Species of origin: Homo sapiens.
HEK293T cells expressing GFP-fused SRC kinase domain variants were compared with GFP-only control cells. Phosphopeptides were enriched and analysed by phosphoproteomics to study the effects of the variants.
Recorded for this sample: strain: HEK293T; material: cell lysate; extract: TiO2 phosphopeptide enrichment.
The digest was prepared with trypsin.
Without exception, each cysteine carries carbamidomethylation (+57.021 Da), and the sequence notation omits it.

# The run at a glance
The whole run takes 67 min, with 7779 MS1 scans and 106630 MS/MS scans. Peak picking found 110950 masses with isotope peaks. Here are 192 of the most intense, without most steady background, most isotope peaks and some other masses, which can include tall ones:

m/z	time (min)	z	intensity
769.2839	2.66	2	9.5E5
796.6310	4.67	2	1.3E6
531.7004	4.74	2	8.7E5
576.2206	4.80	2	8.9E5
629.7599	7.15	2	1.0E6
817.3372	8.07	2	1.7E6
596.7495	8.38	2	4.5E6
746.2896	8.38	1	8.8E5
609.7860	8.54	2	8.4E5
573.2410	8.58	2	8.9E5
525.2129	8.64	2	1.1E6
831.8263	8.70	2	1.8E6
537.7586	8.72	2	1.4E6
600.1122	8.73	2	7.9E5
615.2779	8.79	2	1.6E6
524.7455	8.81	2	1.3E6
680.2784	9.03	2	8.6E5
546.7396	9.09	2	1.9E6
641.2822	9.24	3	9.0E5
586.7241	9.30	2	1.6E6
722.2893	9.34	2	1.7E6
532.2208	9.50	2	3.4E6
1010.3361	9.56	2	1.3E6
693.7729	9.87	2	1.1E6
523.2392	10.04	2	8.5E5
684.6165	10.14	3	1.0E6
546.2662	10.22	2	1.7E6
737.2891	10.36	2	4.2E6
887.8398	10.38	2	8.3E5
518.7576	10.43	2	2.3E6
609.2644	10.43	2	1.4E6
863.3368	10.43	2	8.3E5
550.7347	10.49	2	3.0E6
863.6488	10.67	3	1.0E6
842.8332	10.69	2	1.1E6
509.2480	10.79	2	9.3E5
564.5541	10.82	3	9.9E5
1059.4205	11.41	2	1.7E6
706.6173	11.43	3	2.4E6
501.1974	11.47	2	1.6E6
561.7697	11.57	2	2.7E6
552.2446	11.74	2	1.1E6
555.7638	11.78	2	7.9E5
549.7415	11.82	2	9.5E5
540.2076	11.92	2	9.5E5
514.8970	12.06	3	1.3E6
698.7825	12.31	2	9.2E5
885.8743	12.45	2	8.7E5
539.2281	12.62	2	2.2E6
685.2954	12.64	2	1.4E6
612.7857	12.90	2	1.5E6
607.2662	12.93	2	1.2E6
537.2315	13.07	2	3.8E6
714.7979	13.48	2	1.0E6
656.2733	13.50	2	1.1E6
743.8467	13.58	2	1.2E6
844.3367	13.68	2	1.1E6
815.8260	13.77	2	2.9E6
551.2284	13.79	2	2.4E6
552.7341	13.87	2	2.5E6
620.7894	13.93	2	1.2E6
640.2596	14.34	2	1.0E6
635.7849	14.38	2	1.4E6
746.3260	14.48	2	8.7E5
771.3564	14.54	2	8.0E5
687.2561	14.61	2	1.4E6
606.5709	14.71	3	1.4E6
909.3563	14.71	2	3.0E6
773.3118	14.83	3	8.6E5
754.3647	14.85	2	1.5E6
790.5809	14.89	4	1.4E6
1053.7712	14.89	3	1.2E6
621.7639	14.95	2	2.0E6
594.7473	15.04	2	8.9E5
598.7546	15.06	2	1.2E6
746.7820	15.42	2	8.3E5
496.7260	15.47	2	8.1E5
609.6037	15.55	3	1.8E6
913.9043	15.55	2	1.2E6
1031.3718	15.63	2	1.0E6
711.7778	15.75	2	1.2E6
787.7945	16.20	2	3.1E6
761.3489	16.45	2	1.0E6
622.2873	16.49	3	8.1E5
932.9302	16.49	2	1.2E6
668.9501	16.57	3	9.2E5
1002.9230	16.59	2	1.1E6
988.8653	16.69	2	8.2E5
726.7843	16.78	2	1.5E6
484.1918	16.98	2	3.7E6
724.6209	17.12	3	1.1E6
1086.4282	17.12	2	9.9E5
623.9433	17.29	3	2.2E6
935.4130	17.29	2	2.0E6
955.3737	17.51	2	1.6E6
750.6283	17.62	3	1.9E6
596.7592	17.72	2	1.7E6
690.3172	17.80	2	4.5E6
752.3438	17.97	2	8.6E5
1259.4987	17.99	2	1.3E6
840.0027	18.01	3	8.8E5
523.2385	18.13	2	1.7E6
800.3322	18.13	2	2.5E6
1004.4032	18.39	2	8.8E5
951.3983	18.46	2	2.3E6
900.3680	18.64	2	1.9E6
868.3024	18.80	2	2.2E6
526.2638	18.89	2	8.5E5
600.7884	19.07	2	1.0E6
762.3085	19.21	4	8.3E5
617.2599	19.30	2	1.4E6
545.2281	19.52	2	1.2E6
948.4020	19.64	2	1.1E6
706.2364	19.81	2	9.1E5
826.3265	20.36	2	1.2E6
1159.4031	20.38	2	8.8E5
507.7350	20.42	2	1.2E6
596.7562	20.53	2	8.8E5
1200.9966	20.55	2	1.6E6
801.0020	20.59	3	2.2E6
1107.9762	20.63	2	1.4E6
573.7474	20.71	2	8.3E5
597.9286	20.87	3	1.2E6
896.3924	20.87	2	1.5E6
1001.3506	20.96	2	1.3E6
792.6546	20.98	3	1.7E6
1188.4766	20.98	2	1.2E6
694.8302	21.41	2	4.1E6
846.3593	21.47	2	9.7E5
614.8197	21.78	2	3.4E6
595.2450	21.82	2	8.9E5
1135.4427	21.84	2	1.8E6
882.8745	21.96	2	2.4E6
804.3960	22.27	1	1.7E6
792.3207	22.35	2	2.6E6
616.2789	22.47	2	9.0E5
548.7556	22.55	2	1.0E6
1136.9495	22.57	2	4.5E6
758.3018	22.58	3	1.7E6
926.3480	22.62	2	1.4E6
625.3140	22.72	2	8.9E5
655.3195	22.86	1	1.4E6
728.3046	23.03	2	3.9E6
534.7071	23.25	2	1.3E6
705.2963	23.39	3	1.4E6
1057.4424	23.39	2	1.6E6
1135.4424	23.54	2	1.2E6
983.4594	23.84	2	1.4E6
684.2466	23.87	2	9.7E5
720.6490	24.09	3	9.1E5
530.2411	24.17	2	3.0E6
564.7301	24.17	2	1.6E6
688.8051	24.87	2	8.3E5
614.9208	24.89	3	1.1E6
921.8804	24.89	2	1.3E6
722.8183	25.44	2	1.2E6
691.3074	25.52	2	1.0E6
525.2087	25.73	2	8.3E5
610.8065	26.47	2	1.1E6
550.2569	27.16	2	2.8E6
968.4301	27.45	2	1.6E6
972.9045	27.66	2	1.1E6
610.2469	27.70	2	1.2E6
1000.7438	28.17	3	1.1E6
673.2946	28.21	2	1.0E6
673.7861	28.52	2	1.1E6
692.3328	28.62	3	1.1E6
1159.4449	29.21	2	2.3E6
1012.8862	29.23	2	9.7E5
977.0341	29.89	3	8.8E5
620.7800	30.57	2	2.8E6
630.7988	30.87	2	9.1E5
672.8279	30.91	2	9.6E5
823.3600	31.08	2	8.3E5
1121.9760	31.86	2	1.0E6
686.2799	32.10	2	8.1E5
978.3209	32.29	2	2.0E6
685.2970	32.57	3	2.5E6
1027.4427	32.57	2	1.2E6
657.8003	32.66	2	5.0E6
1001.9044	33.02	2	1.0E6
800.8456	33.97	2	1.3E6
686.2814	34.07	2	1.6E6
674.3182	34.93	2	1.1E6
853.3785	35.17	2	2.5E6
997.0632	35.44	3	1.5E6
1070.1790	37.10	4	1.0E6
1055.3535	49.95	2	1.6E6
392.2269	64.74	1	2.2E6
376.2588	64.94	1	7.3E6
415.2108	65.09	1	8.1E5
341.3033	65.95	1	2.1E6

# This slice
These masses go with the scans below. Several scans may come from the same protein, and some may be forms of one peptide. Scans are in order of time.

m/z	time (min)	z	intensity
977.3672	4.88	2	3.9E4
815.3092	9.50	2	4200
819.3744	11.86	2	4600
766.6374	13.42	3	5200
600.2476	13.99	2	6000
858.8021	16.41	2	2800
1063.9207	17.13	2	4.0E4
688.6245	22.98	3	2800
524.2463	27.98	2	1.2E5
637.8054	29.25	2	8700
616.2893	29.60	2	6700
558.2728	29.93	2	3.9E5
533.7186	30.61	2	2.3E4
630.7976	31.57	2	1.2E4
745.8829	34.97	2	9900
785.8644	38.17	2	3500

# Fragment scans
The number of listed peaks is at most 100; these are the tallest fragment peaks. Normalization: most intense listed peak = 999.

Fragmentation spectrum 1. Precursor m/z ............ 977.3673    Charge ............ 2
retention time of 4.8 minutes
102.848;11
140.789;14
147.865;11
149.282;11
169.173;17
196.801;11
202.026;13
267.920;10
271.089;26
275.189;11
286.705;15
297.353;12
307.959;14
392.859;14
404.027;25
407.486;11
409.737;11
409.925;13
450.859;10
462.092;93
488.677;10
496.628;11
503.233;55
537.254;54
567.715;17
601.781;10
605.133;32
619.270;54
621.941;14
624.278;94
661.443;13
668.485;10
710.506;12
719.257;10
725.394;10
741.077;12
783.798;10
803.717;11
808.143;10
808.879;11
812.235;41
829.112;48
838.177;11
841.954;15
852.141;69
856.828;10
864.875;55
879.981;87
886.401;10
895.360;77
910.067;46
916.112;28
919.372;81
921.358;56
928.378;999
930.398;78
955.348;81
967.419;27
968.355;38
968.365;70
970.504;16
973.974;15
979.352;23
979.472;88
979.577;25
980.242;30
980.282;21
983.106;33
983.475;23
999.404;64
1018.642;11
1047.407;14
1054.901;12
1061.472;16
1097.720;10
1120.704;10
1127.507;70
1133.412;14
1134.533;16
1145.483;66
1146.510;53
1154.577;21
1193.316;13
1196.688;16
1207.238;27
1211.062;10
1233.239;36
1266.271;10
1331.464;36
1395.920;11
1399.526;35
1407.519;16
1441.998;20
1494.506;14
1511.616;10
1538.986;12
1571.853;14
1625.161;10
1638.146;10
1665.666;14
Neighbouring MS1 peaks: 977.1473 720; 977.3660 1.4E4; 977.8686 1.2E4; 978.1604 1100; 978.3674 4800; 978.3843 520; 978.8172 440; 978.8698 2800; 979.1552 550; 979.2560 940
Peak annotations:
y5	537.254
y6 +S	624.278
y13	1399.526
b9	955.348
y11-H3PO4	1127.507
prec-H3PO4 2+	928.378
prec-H2O 2+	968.355
Possible peptides:
1) RGS(+79.97)SSSSPEHS(+79.97)ASSDSTK - 0.20
2) RGSS(+79.97)SSSPEHS(+79.97)ASSDSTK - 0.20
3) RGSSS(+79.97)SSPEHS(+79.97)ASSDSTK - 0.15
4) RGSSSSS(+79.97)PEHS(+79.97)ASSDSTK - 0.10

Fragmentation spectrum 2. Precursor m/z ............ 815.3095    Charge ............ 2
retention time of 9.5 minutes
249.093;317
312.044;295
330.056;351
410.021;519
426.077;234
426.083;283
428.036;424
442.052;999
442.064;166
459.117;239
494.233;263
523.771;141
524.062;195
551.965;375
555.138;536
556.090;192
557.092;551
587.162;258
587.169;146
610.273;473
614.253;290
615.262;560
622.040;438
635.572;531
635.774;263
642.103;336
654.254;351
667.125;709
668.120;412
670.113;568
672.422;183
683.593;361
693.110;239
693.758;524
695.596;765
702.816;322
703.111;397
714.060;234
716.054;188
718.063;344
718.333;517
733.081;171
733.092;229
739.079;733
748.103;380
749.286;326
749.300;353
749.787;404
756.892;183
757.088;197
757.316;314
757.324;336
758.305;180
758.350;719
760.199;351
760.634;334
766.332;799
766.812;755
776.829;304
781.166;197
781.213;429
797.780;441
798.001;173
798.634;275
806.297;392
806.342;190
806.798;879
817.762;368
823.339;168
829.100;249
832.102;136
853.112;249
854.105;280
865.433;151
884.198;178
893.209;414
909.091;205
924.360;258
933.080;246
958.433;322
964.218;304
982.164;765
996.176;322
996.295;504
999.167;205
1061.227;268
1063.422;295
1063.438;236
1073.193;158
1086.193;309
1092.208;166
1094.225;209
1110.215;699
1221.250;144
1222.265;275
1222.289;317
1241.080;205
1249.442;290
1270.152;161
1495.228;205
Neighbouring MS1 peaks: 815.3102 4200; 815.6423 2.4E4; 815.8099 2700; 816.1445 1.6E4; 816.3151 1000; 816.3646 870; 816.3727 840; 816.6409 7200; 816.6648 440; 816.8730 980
Peak annotations:
y5	654.254
y10	1249.442
y11 2+ +H	693.758
b4	494.233
y8-H3PO4	924.360
y12-NH3 2+	749.286
prec-H3PO4 2+	766.332
prec-H2O 2+	806.297
prec-NH3 2+	806.798
y12-NH3 2+ iso1	749.787
Possible peptides:
1) DQHLNNS(+79.97)SSS(+79.97)PQR - 0.25
2) DQHLNNSS(+79.97)SS(+79.97)PQR - 0.25
3) DQHLNNSSS(+79.97)S(+79.97)PQR - 0.15
4) DQHLNNS(+79.97)SS(+79.97)SPQR - 0.10

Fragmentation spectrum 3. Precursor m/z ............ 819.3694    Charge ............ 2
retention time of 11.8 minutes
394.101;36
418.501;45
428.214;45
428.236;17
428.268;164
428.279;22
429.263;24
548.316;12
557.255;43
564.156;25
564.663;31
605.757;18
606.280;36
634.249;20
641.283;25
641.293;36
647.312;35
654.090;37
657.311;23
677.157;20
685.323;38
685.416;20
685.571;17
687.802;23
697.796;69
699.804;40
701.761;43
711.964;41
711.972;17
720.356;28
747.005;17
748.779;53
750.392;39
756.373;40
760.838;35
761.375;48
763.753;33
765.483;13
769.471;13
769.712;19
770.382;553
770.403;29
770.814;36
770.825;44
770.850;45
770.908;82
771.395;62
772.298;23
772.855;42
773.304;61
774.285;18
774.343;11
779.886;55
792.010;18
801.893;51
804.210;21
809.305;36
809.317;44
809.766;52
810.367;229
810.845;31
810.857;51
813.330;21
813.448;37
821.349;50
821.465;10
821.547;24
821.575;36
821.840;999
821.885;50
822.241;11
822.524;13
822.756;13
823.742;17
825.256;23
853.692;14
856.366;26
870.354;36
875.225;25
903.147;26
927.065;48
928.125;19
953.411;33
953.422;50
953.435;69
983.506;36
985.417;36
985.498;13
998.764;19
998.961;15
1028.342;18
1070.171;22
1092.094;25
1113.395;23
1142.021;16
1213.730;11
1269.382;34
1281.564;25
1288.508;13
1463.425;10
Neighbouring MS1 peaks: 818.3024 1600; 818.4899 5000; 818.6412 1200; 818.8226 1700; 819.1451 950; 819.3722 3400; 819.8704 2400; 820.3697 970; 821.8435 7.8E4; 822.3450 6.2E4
Peak annotations:
y3 +PRR	428.268
y7	856.366
y8 +P	953.422
y10 2+ +EQ	605.757
y11 +A	1281.564
y11 2+	641.283
b4	428.214
b5 +E	557.255
b6 +Q	685.323
y9-H3PO4	983.506
prec-H3PO4 2+	770.382
prec-H2O 2+	810.367
prec-NH3 2+	810.857
Possible peptides:
1) EVQAEQPSSSS(+79.97)PRR - 0.75
2) EVQAEQPSSS(+79.97)SPRR - 0.05
3) EVQAEQPSS(+79.97)SSPRR - 0.05

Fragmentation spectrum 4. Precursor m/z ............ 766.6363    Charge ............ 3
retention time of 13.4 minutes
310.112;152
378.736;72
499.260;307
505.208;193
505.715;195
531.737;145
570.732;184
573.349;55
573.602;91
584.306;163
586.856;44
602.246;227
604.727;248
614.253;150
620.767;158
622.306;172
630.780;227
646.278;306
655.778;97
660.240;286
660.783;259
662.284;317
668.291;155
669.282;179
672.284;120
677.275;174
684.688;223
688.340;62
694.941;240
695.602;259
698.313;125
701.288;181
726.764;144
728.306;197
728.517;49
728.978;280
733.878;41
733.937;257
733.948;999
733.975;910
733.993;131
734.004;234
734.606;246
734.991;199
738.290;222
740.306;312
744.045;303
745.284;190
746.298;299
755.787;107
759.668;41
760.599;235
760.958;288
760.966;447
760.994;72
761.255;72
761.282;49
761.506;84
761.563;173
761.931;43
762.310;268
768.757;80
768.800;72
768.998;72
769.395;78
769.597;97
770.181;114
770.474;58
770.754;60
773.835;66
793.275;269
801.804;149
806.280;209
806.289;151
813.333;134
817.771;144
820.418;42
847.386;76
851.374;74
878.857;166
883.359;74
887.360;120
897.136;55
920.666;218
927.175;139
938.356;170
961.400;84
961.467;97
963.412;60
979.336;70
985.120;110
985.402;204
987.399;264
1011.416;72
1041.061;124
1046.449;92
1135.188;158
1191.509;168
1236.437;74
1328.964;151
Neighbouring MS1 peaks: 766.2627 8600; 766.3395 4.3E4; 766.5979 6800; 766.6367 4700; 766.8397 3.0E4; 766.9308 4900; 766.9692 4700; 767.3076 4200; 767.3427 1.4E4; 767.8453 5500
Peak annotations:
y5	499.260
y8 +CST	847.386
y10 2+ +TN	531.737
y11 +E	1191.509
b9	979.336
b11 +QE	1236.437
b14 2+ +TNC	806.280
b10-H3PO4 2+	505.208
b12-H2O 2+	660.240
b13-H3PO4 2+	677.275
prec-H3PO4 3+	733.975
prec-NH3 3+	760.958
b10-H3PO4 2+ iso1	505.715
Possible peptides:
1) S(+79.97)GAAHLCDSQETNCSTAGHSK - 0.60
2) SGAAHLCDS(+79.97)QETNCSTAGHSK - 0.30

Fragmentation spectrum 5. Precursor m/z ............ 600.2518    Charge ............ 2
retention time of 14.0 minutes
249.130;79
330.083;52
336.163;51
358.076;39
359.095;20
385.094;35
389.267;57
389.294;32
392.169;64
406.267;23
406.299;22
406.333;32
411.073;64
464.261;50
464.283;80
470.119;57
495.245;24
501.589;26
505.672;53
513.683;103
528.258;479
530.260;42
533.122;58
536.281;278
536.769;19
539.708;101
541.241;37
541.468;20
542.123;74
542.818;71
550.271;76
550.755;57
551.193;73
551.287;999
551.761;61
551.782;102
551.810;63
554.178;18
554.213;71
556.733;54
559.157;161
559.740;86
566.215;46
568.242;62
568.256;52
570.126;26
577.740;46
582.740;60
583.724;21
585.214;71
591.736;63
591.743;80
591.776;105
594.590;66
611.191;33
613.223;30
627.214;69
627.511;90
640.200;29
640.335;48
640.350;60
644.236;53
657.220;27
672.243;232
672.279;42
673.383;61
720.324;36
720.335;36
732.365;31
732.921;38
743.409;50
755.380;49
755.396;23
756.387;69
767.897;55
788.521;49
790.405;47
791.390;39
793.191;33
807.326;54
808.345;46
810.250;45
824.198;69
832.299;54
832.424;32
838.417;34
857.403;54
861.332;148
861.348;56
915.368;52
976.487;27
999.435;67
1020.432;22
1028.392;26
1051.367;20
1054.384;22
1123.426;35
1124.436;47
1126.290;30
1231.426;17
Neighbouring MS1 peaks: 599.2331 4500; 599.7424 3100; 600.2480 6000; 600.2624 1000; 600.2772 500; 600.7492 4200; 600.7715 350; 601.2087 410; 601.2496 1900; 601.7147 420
Peak annotations:
y4	528.258
y6 +NL	755.380
y8 2+ +NY(+79.97)	556.733
b4	559.157
b5 +L	672.243
y4-CH4SO	464.261
b4-NH3	542.123
prec-NH3 2+	591.736
Possible peptides:
1) SNY(+79.97)NLPM(+15.99)HK - 0.75

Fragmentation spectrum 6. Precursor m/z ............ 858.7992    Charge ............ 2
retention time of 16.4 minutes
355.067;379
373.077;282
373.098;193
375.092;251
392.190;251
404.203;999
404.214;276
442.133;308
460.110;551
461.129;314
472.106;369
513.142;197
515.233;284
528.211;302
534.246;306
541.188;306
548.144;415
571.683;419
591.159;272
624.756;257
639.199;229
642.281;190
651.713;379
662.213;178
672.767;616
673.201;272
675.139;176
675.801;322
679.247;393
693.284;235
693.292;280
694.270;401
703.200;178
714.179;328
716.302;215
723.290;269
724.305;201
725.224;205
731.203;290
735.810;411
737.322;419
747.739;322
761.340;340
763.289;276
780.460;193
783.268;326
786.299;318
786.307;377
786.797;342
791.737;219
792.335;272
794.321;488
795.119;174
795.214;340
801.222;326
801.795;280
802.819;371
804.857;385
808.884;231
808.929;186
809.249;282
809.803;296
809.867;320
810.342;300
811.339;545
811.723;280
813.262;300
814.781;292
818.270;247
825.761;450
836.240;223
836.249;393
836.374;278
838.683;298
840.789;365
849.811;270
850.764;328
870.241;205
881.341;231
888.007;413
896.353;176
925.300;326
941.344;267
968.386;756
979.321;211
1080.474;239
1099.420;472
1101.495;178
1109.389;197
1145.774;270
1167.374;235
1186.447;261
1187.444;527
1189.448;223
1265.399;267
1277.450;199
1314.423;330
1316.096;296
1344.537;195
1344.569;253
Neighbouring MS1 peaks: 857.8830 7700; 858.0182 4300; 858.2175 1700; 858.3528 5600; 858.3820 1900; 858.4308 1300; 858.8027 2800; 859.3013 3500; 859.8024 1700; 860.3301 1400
Peak annotations:
y3 +PCK	404.203
y6 +TCE	794.321
y7 +S	881.341
y8 +S	968.386
y9 +M	1099.420
y10 +S	1186.447
y12 +SA	1344.537
y12 2+	672.767
b2 +Y(+79.97)E	373.077
b3 +S	460.110
b7	836.249
y4-H2O	515.233
b2-H2O	355.067
b4-H2O	513.142
b6-H2O	731.203
prec-H3PO4 2+	809.803
prec-H2O 2+	849.811
Possible peptides:
1) Y(+79.97)ESASMSSTCEPCK - 0.80
2) YES(+79.97)ASMSSTCEPCK - 0.10
3) EY(+79.97)SASMSSTCEPCK - 0.05

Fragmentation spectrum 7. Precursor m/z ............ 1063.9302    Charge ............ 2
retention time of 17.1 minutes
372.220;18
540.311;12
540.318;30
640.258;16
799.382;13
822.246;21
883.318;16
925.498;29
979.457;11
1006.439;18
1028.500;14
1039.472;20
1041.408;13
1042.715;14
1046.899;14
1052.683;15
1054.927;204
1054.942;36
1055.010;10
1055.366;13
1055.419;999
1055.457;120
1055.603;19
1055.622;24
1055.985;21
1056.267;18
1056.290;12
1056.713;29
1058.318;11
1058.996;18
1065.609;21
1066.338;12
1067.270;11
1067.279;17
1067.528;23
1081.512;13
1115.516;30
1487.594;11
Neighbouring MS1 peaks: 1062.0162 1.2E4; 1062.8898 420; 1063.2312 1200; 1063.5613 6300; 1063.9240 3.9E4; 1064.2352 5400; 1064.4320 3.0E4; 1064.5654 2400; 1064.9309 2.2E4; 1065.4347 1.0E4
Peak annotations:
y3 +PQK	372.220
y5 +PA	540.311
y10	1028.500
y11 +S	1115.516
y13 +Y(+79.97)E	1487.594
b6	640.258
prec-H2O 2+	1054.927
prec-NH3 2+	1055.419
Possible peptides:
1) QGSEHTY(+79.97)ESCGDGVPAPQK - 0.85

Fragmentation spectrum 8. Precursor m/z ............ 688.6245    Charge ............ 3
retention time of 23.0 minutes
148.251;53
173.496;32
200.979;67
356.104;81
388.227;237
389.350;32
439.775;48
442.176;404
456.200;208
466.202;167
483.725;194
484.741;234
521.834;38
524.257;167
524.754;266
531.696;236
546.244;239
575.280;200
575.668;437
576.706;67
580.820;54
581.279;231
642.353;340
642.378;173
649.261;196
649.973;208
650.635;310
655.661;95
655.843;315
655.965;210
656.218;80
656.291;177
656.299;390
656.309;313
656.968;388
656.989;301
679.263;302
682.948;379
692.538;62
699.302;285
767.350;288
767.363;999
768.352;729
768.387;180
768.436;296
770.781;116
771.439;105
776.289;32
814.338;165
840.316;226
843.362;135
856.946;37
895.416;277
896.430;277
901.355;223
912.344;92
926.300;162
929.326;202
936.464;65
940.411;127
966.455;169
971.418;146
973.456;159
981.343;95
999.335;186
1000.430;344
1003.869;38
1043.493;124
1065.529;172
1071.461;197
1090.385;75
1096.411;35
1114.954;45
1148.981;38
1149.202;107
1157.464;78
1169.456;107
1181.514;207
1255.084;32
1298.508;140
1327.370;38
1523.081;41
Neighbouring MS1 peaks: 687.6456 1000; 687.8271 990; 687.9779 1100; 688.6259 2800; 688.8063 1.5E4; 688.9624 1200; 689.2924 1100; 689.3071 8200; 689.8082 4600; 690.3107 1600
Peak annotations:
y4	524.257
y5 +G	581.279
y6 +W	767.363
y7 +Q	895.416
y8 +A	966.455
y8 2+	483.725
y9 +V	1065.529
b9	999.335
b11 +VA	1169.456
b12 2+ +Q	649.261
y9-NH3 2+	524.754
y17-NH3 2+	940.411
b7-H3PO4	699.302
b8-H3PO4	814.338
b9-H3PO4	901.355
b9-H2O	981.343
b10-H3PO4	1000.430
b11-H3PO4	1071.461
b11-NH3 2+	576.706
prec-H3PO4 3+	655.965
prec-NH3 3+	682.948
prec-H3PO4 3+ iso1	656.299
Possible peptides:
1) S(+79.97)TGRGEEDSVAQWGDHPR - 0.80
2) ST(+79.97)GRGEEDSVAQWGDHPR - 0.10

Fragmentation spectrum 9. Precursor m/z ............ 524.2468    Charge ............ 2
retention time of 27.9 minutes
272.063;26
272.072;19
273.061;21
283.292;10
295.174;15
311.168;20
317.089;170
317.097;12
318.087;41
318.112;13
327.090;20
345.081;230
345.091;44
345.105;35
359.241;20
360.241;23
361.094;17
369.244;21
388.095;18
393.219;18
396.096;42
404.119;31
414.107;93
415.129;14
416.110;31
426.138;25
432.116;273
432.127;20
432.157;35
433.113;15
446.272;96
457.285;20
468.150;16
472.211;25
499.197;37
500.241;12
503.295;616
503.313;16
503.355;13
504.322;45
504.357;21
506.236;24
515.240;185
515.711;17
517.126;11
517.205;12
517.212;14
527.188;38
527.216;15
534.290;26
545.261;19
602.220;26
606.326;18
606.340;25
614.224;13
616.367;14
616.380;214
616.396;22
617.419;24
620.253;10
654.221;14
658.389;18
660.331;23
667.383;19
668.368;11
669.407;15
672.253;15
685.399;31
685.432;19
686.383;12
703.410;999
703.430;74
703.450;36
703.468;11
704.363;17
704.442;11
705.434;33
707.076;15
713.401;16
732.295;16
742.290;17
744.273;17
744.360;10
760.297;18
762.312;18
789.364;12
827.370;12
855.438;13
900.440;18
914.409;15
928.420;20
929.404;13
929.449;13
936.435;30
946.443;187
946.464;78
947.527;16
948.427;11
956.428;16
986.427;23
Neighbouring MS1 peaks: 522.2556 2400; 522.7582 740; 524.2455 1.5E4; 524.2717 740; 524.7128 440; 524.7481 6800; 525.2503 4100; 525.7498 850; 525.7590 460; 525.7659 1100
Peak annotations:
y3 +ALR	359.241
y4 +S	446.272
y5 +G	503.295
y6 +L	616.380
y7 +S	703.410
y8 +Y(+79.97)	946.443
b2 +TY(+79.97)	345.081
b3 +S	432.116
b5 +LG	602.220
b7 +SA	760.297
y7-H2O	685.399
y7-NH3	686.383
y8-H2O	928.420
y8-NH3	929.404
b3-H2O	414.107
b4-H2O	527.188
b7-H2O	742.290
a2	317.089
a3	404.119
a7	732.295
prec-H2O 2+	515.240
Possible peptides:
1) TY(+79.97)SLGSALR - 0.99

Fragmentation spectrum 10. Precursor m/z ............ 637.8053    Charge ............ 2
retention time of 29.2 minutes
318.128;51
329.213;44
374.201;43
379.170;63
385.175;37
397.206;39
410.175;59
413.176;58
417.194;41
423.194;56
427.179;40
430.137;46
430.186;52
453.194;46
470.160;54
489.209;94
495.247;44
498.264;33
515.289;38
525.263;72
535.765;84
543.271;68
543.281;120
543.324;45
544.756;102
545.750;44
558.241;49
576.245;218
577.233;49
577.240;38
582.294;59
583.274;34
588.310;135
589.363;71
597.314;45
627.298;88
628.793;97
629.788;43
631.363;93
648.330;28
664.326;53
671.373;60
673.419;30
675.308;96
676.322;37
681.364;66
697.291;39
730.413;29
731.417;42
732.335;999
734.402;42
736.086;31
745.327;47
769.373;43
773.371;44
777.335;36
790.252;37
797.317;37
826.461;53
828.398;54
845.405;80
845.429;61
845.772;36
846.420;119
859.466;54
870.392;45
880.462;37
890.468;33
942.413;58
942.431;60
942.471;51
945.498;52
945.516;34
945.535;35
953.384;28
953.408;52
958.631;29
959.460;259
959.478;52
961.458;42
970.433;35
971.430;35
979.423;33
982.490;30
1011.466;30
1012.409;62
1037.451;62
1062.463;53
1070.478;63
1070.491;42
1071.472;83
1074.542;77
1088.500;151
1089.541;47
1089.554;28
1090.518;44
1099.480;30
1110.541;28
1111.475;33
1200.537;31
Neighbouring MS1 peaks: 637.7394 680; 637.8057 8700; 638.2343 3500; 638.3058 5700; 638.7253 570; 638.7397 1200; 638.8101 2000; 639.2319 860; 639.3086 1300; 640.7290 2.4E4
Peak annotations:
y3 +Y(+79.97)VK	489.209
y4 +S	576.245
y5 +V	675.308
y6 +G	732.335
y7 +L	845.429
y8 +N	959.460
y9 +E	1088.500
y9 2+	544.756
b4	430.186
b5 +L	543.281
y4-H2O	558.241
y7-NH3	828.398
y8-NH3	942.431
y9-H2O	1070.491
y9-NH3	1071.472
b5-H2O	525.263
b6-H2O	582.294
b6-NH3	583.274
b7-H2O	681.364
b8-NH3	769.373
b9-NH3	1012.409
b10-NH3	1111.475
prec-H2O 2+	628.793
internal VSY(+79.97)	430.137
Possible peptides:
1) SVENLGVSY(+79.97)VK - 0.99

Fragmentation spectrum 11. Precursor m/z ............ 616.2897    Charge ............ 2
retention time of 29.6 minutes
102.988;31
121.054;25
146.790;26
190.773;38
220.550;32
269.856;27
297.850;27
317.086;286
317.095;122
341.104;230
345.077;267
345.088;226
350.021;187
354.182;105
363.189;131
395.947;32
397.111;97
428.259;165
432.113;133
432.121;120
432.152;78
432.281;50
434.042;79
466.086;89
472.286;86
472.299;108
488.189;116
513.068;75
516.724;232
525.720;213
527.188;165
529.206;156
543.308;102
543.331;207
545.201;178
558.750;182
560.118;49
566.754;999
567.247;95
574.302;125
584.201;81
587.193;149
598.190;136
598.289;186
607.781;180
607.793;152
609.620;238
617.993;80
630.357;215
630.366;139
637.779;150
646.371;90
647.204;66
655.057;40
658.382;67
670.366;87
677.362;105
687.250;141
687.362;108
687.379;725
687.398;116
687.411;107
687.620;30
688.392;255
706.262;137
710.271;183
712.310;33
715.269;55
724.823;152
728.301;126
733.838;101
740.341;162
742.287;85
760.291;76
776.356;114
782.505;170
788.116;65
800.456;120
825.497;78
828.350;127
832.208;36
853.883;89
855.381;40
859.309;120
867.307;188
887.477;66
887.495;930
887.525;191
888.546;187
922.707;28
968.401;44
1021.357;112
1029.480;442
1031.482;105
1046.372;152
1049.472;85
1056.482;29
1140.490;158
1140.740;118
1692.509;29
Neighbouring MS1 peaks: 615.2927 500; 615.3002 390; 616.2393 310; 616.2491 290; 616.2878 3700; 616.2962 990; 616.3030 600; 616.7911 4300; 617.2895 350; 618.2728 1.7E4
Against scan 9, the neutral mass is about 184.09 Da heavier. Recurring here: scan 9's b2, b3 and b7. Moved by the same mass: that scan's y3 to 543.331 (y5 here), y4 to 630.357 (y6 here), y5 to 687.379 (y7 here), y6 to 800.456 (y8 here), y7 to 887.495 (y9 here).
Peak annotations:
y4	472.286
y5 +A	543.331
y6 +S	630.357
y7 +G	687.379
y8 +L	800.456
y9 +S	887.495
b2 +TY(+79.97)	345.088
b3 +S	432.113
b4 +L	545.201
b7 +GSA	760.291
b9 +LR	1029.480
b4-H2O	527.188
b5-H2O	584.201
b7-H2O	742.287
b8-H2O	855.381
a2	317.086
prec-NH3 2+	607.781
internal SALR	428.259
Possible peptides:
1) TY(+79.97)SLGSALRPS - 0.99

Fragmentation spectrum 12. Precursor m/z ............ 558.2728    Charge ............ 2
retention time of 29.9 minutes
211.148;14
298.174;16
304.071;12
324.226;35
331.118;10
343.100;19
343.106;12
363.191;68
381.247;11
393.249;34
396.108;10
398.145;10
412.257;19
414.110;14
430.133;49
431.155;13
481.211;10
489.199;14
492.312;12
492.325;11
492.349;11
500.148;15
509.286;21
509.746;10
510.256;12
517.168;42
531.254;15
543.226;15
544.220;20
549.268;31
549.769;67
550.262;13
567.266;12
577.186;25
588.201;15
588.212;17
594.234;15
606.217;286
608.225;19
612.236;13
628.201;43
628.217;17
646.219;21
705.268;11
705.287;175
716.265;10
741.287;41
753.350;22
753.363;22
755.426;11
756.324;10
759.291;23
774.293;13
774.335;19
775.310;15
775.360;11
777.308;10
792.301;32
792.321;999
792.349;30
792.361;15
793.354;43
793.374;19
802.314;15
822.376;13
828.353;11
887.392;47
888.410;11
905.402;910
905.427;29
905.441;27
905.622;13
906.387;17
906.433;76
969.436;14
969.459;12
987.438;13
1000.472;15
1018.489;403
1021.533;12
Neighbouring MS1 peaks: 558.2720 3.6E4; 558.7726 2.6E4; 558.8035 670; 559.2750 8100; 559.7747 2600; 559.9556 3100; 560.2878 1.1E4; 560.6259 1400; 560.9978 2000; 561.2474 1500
Peak annotations:
y3 +SEK	363.191
y4 +Y(+79.97)	606.217
y5 +V	705.287
y6 +S	792.321
y7 +I	905.402
y8 +L	1018.489
y8 2+	509.746
b2 +PL	211.148
b3 +I	324.226
b6 +SVY(+79.97)	753.363
b8 +SE	969.436
y4-H2O	588.201
y7-H2O	887.392
y8-H2O	1000.472
b4-H2O	393.249
b5-H2O	492.312
b7-H2O	822.376
prec-H3PO4 2+	509.286
prec-H2O 2+	549.268
prec-NH3 2+	549.769
internal VY(+79.97)	343.106
internal SVY(+79.97)S	517.168
internal ISVY(+79.97)	543.226
Possible peptides:
1) PLISVY(+79.97)SEK - 0.99

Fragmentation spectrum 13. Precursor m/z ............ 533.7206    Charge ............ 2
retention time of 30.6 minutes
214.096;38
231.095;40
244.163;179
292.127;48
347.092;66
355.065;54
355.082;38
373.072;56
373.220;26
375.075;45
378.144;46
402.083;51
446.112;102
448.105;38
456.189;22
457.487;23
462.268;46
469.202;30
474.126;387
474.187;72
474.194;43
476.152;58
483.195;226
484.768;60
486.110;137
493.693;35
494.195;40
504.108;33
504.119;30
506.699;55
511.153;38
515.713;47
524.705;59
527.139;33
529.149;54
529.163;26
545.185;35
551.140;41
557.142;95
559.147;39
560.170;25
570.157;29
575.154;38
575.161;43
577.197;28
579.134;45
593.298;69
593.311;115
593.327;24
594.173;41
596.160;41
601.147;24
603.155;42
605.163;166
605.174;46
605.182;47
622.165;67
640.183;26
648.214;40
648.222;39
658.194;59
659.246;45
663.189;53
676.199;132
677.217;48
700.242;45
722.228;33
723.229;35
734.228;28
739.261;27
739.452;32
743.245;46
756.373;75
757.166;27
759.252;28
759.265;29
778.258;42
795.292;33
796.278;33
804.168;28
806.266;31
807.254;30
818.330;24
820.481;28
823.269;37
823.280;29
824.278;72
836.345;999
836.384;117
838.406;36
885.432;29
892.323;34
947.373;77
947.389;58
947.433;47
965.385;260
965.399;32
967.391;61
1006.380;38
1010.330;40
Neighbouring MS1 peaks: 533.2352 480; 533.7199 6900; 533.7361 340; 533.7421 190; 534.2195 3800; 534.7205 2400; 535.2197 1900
Peak annotations:
y2 +PK	244.163
y4 +AF	462.268
y5 +M	593.311
y6 +Y(+79.97)	836.345
y7 +E	965.385
y7 2+	483.195
b2 +TE	231.095
b3 +Y(+79.97)	474.126
b4 +M	605.163
b5 +A	676.199
b6 +F	823.269
y3-H2O	373.220
y7-H2O	947.373
y7-H2O 2+	474.187
b5-H2O	658.194
prec-H2O 2+	524.705
internal Y(+79.97)M	375.075
internal Y(+79.97)MA	446.112
internal EY(+79.97)M-H2O	486.110
internal EY(+79.97)M	504.119
internal EY(+79.97)MA	575.154
Possible peptides:
1) TEY(+79.97)MAFPK - 0.99

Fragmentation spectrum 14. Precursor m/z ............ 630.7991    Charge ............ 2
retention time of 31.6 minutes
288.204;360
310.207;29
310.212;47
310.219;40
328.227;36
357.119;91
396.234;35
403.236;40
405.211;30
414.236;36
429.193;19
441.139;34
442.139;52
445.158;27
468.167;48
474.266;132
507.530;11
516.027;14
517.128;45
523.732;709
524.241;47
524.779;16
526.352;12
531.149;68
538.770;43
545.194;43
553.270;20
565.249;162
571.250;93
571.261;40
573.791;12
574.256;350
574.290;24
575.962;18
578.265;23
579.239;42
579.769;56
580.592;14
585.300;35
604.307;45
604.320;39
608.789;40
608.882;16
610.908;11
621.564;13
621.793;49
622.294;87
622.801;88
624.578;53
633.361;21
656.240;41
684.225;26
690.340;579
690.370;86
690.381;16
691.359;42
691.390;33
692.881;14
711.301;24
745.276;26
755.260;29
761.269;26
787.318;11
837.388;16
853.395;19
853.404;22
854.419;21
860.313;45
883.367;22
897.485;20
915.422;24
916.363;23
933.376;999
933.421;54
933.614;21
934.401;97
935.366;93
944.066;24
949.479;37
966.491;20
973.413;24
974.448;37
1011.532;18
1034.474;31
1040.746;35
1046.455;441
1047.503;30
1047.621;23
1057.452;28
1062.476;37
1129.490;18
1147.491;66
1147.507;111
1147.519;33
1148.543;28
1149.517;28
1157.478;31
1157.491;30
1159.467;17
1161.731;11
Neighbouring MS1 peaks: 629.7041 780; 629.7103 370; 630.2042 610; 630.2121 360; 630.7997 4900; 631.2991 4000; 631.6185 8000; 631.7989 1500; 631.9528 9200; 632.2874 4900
Peak annotations:
y2 +LR	288.204
y3 +D	403.236
y4 +A	474.266
y6 +SE	690.340
y7 +Y(+79.97)	933.376
y8 +I	1046.455
y8 2+	523.732
y9 +T	1147.507
y9 2+	574.256
b3 +LTI	328.227
b4 +Y(+79.97)	571.250
b6 +SE	787.318
y5-H2O	585.300
y7-NH3	916.363
y9-H2O	1129.490
y9-H2O 2+	565.249
b3-H2O	310.212
prec-H2O 2+	621.793
prec-NH3 2+	622.294
internal IY(+79.97)	357.119
internal Y(+79.97)SEA	531.149
prec-NH3 2+ iso1	622.801
Possible peptides:
1) LTIY(+79.97)SEADLR - 0.99

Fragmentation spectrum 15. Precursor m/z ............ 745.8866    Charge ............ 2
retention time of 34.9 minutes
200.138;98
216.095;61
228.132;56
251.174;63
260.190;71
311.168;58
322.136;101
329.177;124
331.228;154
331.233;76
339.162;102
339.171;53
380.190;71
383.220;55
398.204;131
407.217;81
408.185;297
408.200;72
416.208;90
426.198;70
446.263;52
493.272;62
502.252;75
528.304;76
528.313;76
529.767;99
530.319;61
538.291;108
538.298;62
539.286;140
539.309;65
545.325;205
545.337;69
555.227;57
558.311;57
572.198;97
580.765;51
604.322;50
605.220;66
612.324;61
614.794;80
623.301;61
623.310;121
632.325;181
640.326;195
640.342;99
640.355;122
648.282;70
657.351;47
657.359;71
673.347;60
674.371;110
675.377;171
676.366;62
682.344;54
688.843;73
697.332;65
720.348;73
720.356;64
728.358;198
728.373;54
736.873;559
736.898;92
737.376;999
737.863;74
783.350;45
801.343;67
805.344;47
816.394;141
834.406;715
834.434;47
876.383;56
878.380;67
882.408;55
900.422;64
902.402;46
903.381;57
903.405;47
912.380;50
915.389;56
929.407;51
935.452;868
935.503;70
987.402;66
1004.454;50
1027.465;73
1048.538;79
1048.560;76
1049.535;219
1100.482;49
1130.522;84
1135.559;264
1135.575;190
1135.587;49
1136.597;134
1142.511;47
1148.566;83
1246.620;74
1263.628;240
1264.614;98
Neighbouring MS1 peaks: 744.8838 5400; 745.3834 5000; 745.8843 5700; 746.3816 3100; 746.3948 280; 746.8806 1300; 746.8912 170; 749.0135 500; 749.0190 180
Peak annotations:
y3 +ALK	331.233
y4 +D	446.263
y5 +V	545.325
y6 +E	674.371
y7 +C	834.406
y8 +T	935.452
y9 +L	1048.538
y10 +S	1135.559
y11 +Q	1263.628
y11 2+	632.325
b2 +QV	228.132
b6	657.359
y5-NH3	528.304
y6-NH3	657.351
y6-NH3 2+	329.177
y7-H2O	816.394
y11-NH3	1246.620
y11-H2O 2+	623.310
y12-NH3 2+	673.347
b3-NH3	339.171
b4-NH3	426.198
b5-H2O	538.298
b5-NH3	539.286
b6-NH3	640.326
b8-NH3	929.407
b10-H2O	1142.511
a2	200.138
prec-H2O 2+	736.873
prec-NH3 2+	737.376
Possible peptides:
1) QVQSLTCEVDALK - 0.90

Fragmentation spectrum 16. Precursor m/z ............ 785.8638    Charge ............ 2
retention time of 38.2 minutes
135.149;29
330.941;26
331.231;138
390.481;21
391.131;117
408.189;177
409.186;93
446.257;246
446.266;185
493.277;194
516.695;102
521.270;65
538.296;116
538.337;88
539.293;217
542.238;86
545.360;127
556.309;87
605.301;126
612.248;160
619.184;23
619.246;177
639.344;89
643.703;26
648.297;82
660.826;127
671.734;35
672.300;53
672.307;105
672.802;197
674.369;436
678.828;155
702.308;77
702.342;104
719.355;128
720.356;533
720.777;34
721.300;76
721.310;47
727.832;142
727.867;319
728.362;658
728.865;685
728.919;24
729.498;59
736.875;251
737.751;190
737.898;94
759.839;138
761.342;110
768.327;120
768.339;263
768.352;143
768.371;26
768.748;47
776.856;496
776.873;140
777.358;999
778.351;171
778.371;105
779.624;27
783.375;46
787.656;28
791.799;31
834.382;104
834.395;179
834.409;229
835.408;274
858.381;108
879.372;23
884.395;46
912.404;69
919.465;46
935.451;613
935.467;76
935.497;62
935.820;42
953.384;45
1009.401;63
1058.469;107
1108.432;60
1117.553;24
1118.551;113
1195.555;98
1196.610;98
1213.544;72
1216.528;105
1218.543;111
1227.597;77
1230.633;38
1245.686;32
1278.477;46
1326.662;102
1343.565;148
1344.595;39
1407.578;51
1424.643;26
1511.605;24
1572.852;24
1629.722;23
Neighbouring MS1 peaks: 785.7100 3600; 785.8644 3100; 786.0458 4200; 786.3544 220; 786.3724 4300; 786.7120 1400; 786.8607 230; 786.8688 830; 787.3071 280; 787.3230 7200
Against scan 15, this peptide measures about 79.95 Da heavier. Recurring here: scan 15's y3, y4, y6, y7 and y8. Shifted by that mass, divided by the ion's charge: scan 15's y11 to 1343.565, y11 2+ to 672.300.
Peak annotations:
y3 +ALK	331.231
y4 +D	446.257
y6 +EV	674.369
y7 +C	834.409
y8 +T	935.451
y11 +QS(+79.97)L	1343.565
y11 2+	672.300
y7-NH3 2+	409.186
y10-H3PO4	1117.553
y12-H2O	1424.643
b5-H3PO4	538.296
b5-NH3	619.246
b6-H3PO4	639.344
b9-NH3	1108.432
b11-H3PO4	1213.544
b12-H3PO4	1326.662
b12-NH3	1407.578
prec-H3PO4 2+	736.875
prec-H2O 2+	776.856
prec-NH3 2+	777.358
Possible peptides:
1) QVQS(+79.97)LTCEVDALK - 0.99

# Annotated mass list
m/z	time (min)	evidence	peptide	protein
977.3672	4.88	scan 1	RGS(+79.97)SSSSPEHS(+79.97)ASSDSTK (only a guess)	USP36, if the peptide is right
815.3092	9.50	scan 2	DQHLNNS(+79.97)SSS(+79.97)PQR (only a guess)	PCM1, if the peptide is right
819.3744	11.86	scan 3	EVQAEQPSSSS(+79.97)PRR (site uncertain)	RBMX2
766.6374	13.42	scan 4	S(+79.97)GAAHLCDSQETNCSTAGHSK (site uncertain)	USP36
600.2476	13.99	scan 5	SNY(+79.97)NLPM(+15.99)HK (uncertain)	RPL4, if the peptide is right
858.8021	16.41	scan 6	Y(+79.97)ESASMSSTCEPCK (site uncertain)	PCM1
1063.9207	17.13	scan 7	QGSEHTY(+79.97)ESCGDGVPAPQK	USP36
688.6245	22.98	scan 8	S(+79.97)TGRGEEDSVAQWGDHPR (site uncertain)	KIAA1671
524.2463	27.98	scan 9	TY(+79.97)SLGSALR	VIM
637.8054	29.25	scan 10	SVENLGVSY(+79.97)VK	PRIM2
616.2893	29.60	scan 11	TY(+79.97)SLGSALRPS	VIM
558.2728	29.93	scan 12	PLISVY(+79.97)SEK	RPL4
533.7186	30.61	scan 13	TEY(+79.97)MAFPK	PCM1
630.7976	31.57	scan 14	LTIY(+79.97)SEADLR	PCM1
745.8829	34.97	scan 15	QVQSLTCEVDALK	VIM
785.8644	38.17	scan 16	QVQS(+79.97)LTCEVDALK	VIM

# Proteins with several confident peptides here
- Scans 4 and 7: 2 peptides of Ubiquitin carboxyl-terminal hydrolase 36 (USP36, Q9P275). These scans cover residues 84-102 and 632-652 of its 1123 residues. Scan 1 may belong here too.
- Scans 6, 13 and 14: 3 peptides of Pericentriolar material 1 protein (PCM1, Q15154). These scans cover residues 1174-1181, 1316-1329 and 1973-1982 of its 2024 residues. Scan 2 may belong here too.
- Scans 9, 11, 15 and 16: 3 peptides of Vimentin (VIM, P08670). These scans cover residues 37-47 and 322-334 of its 466 residues.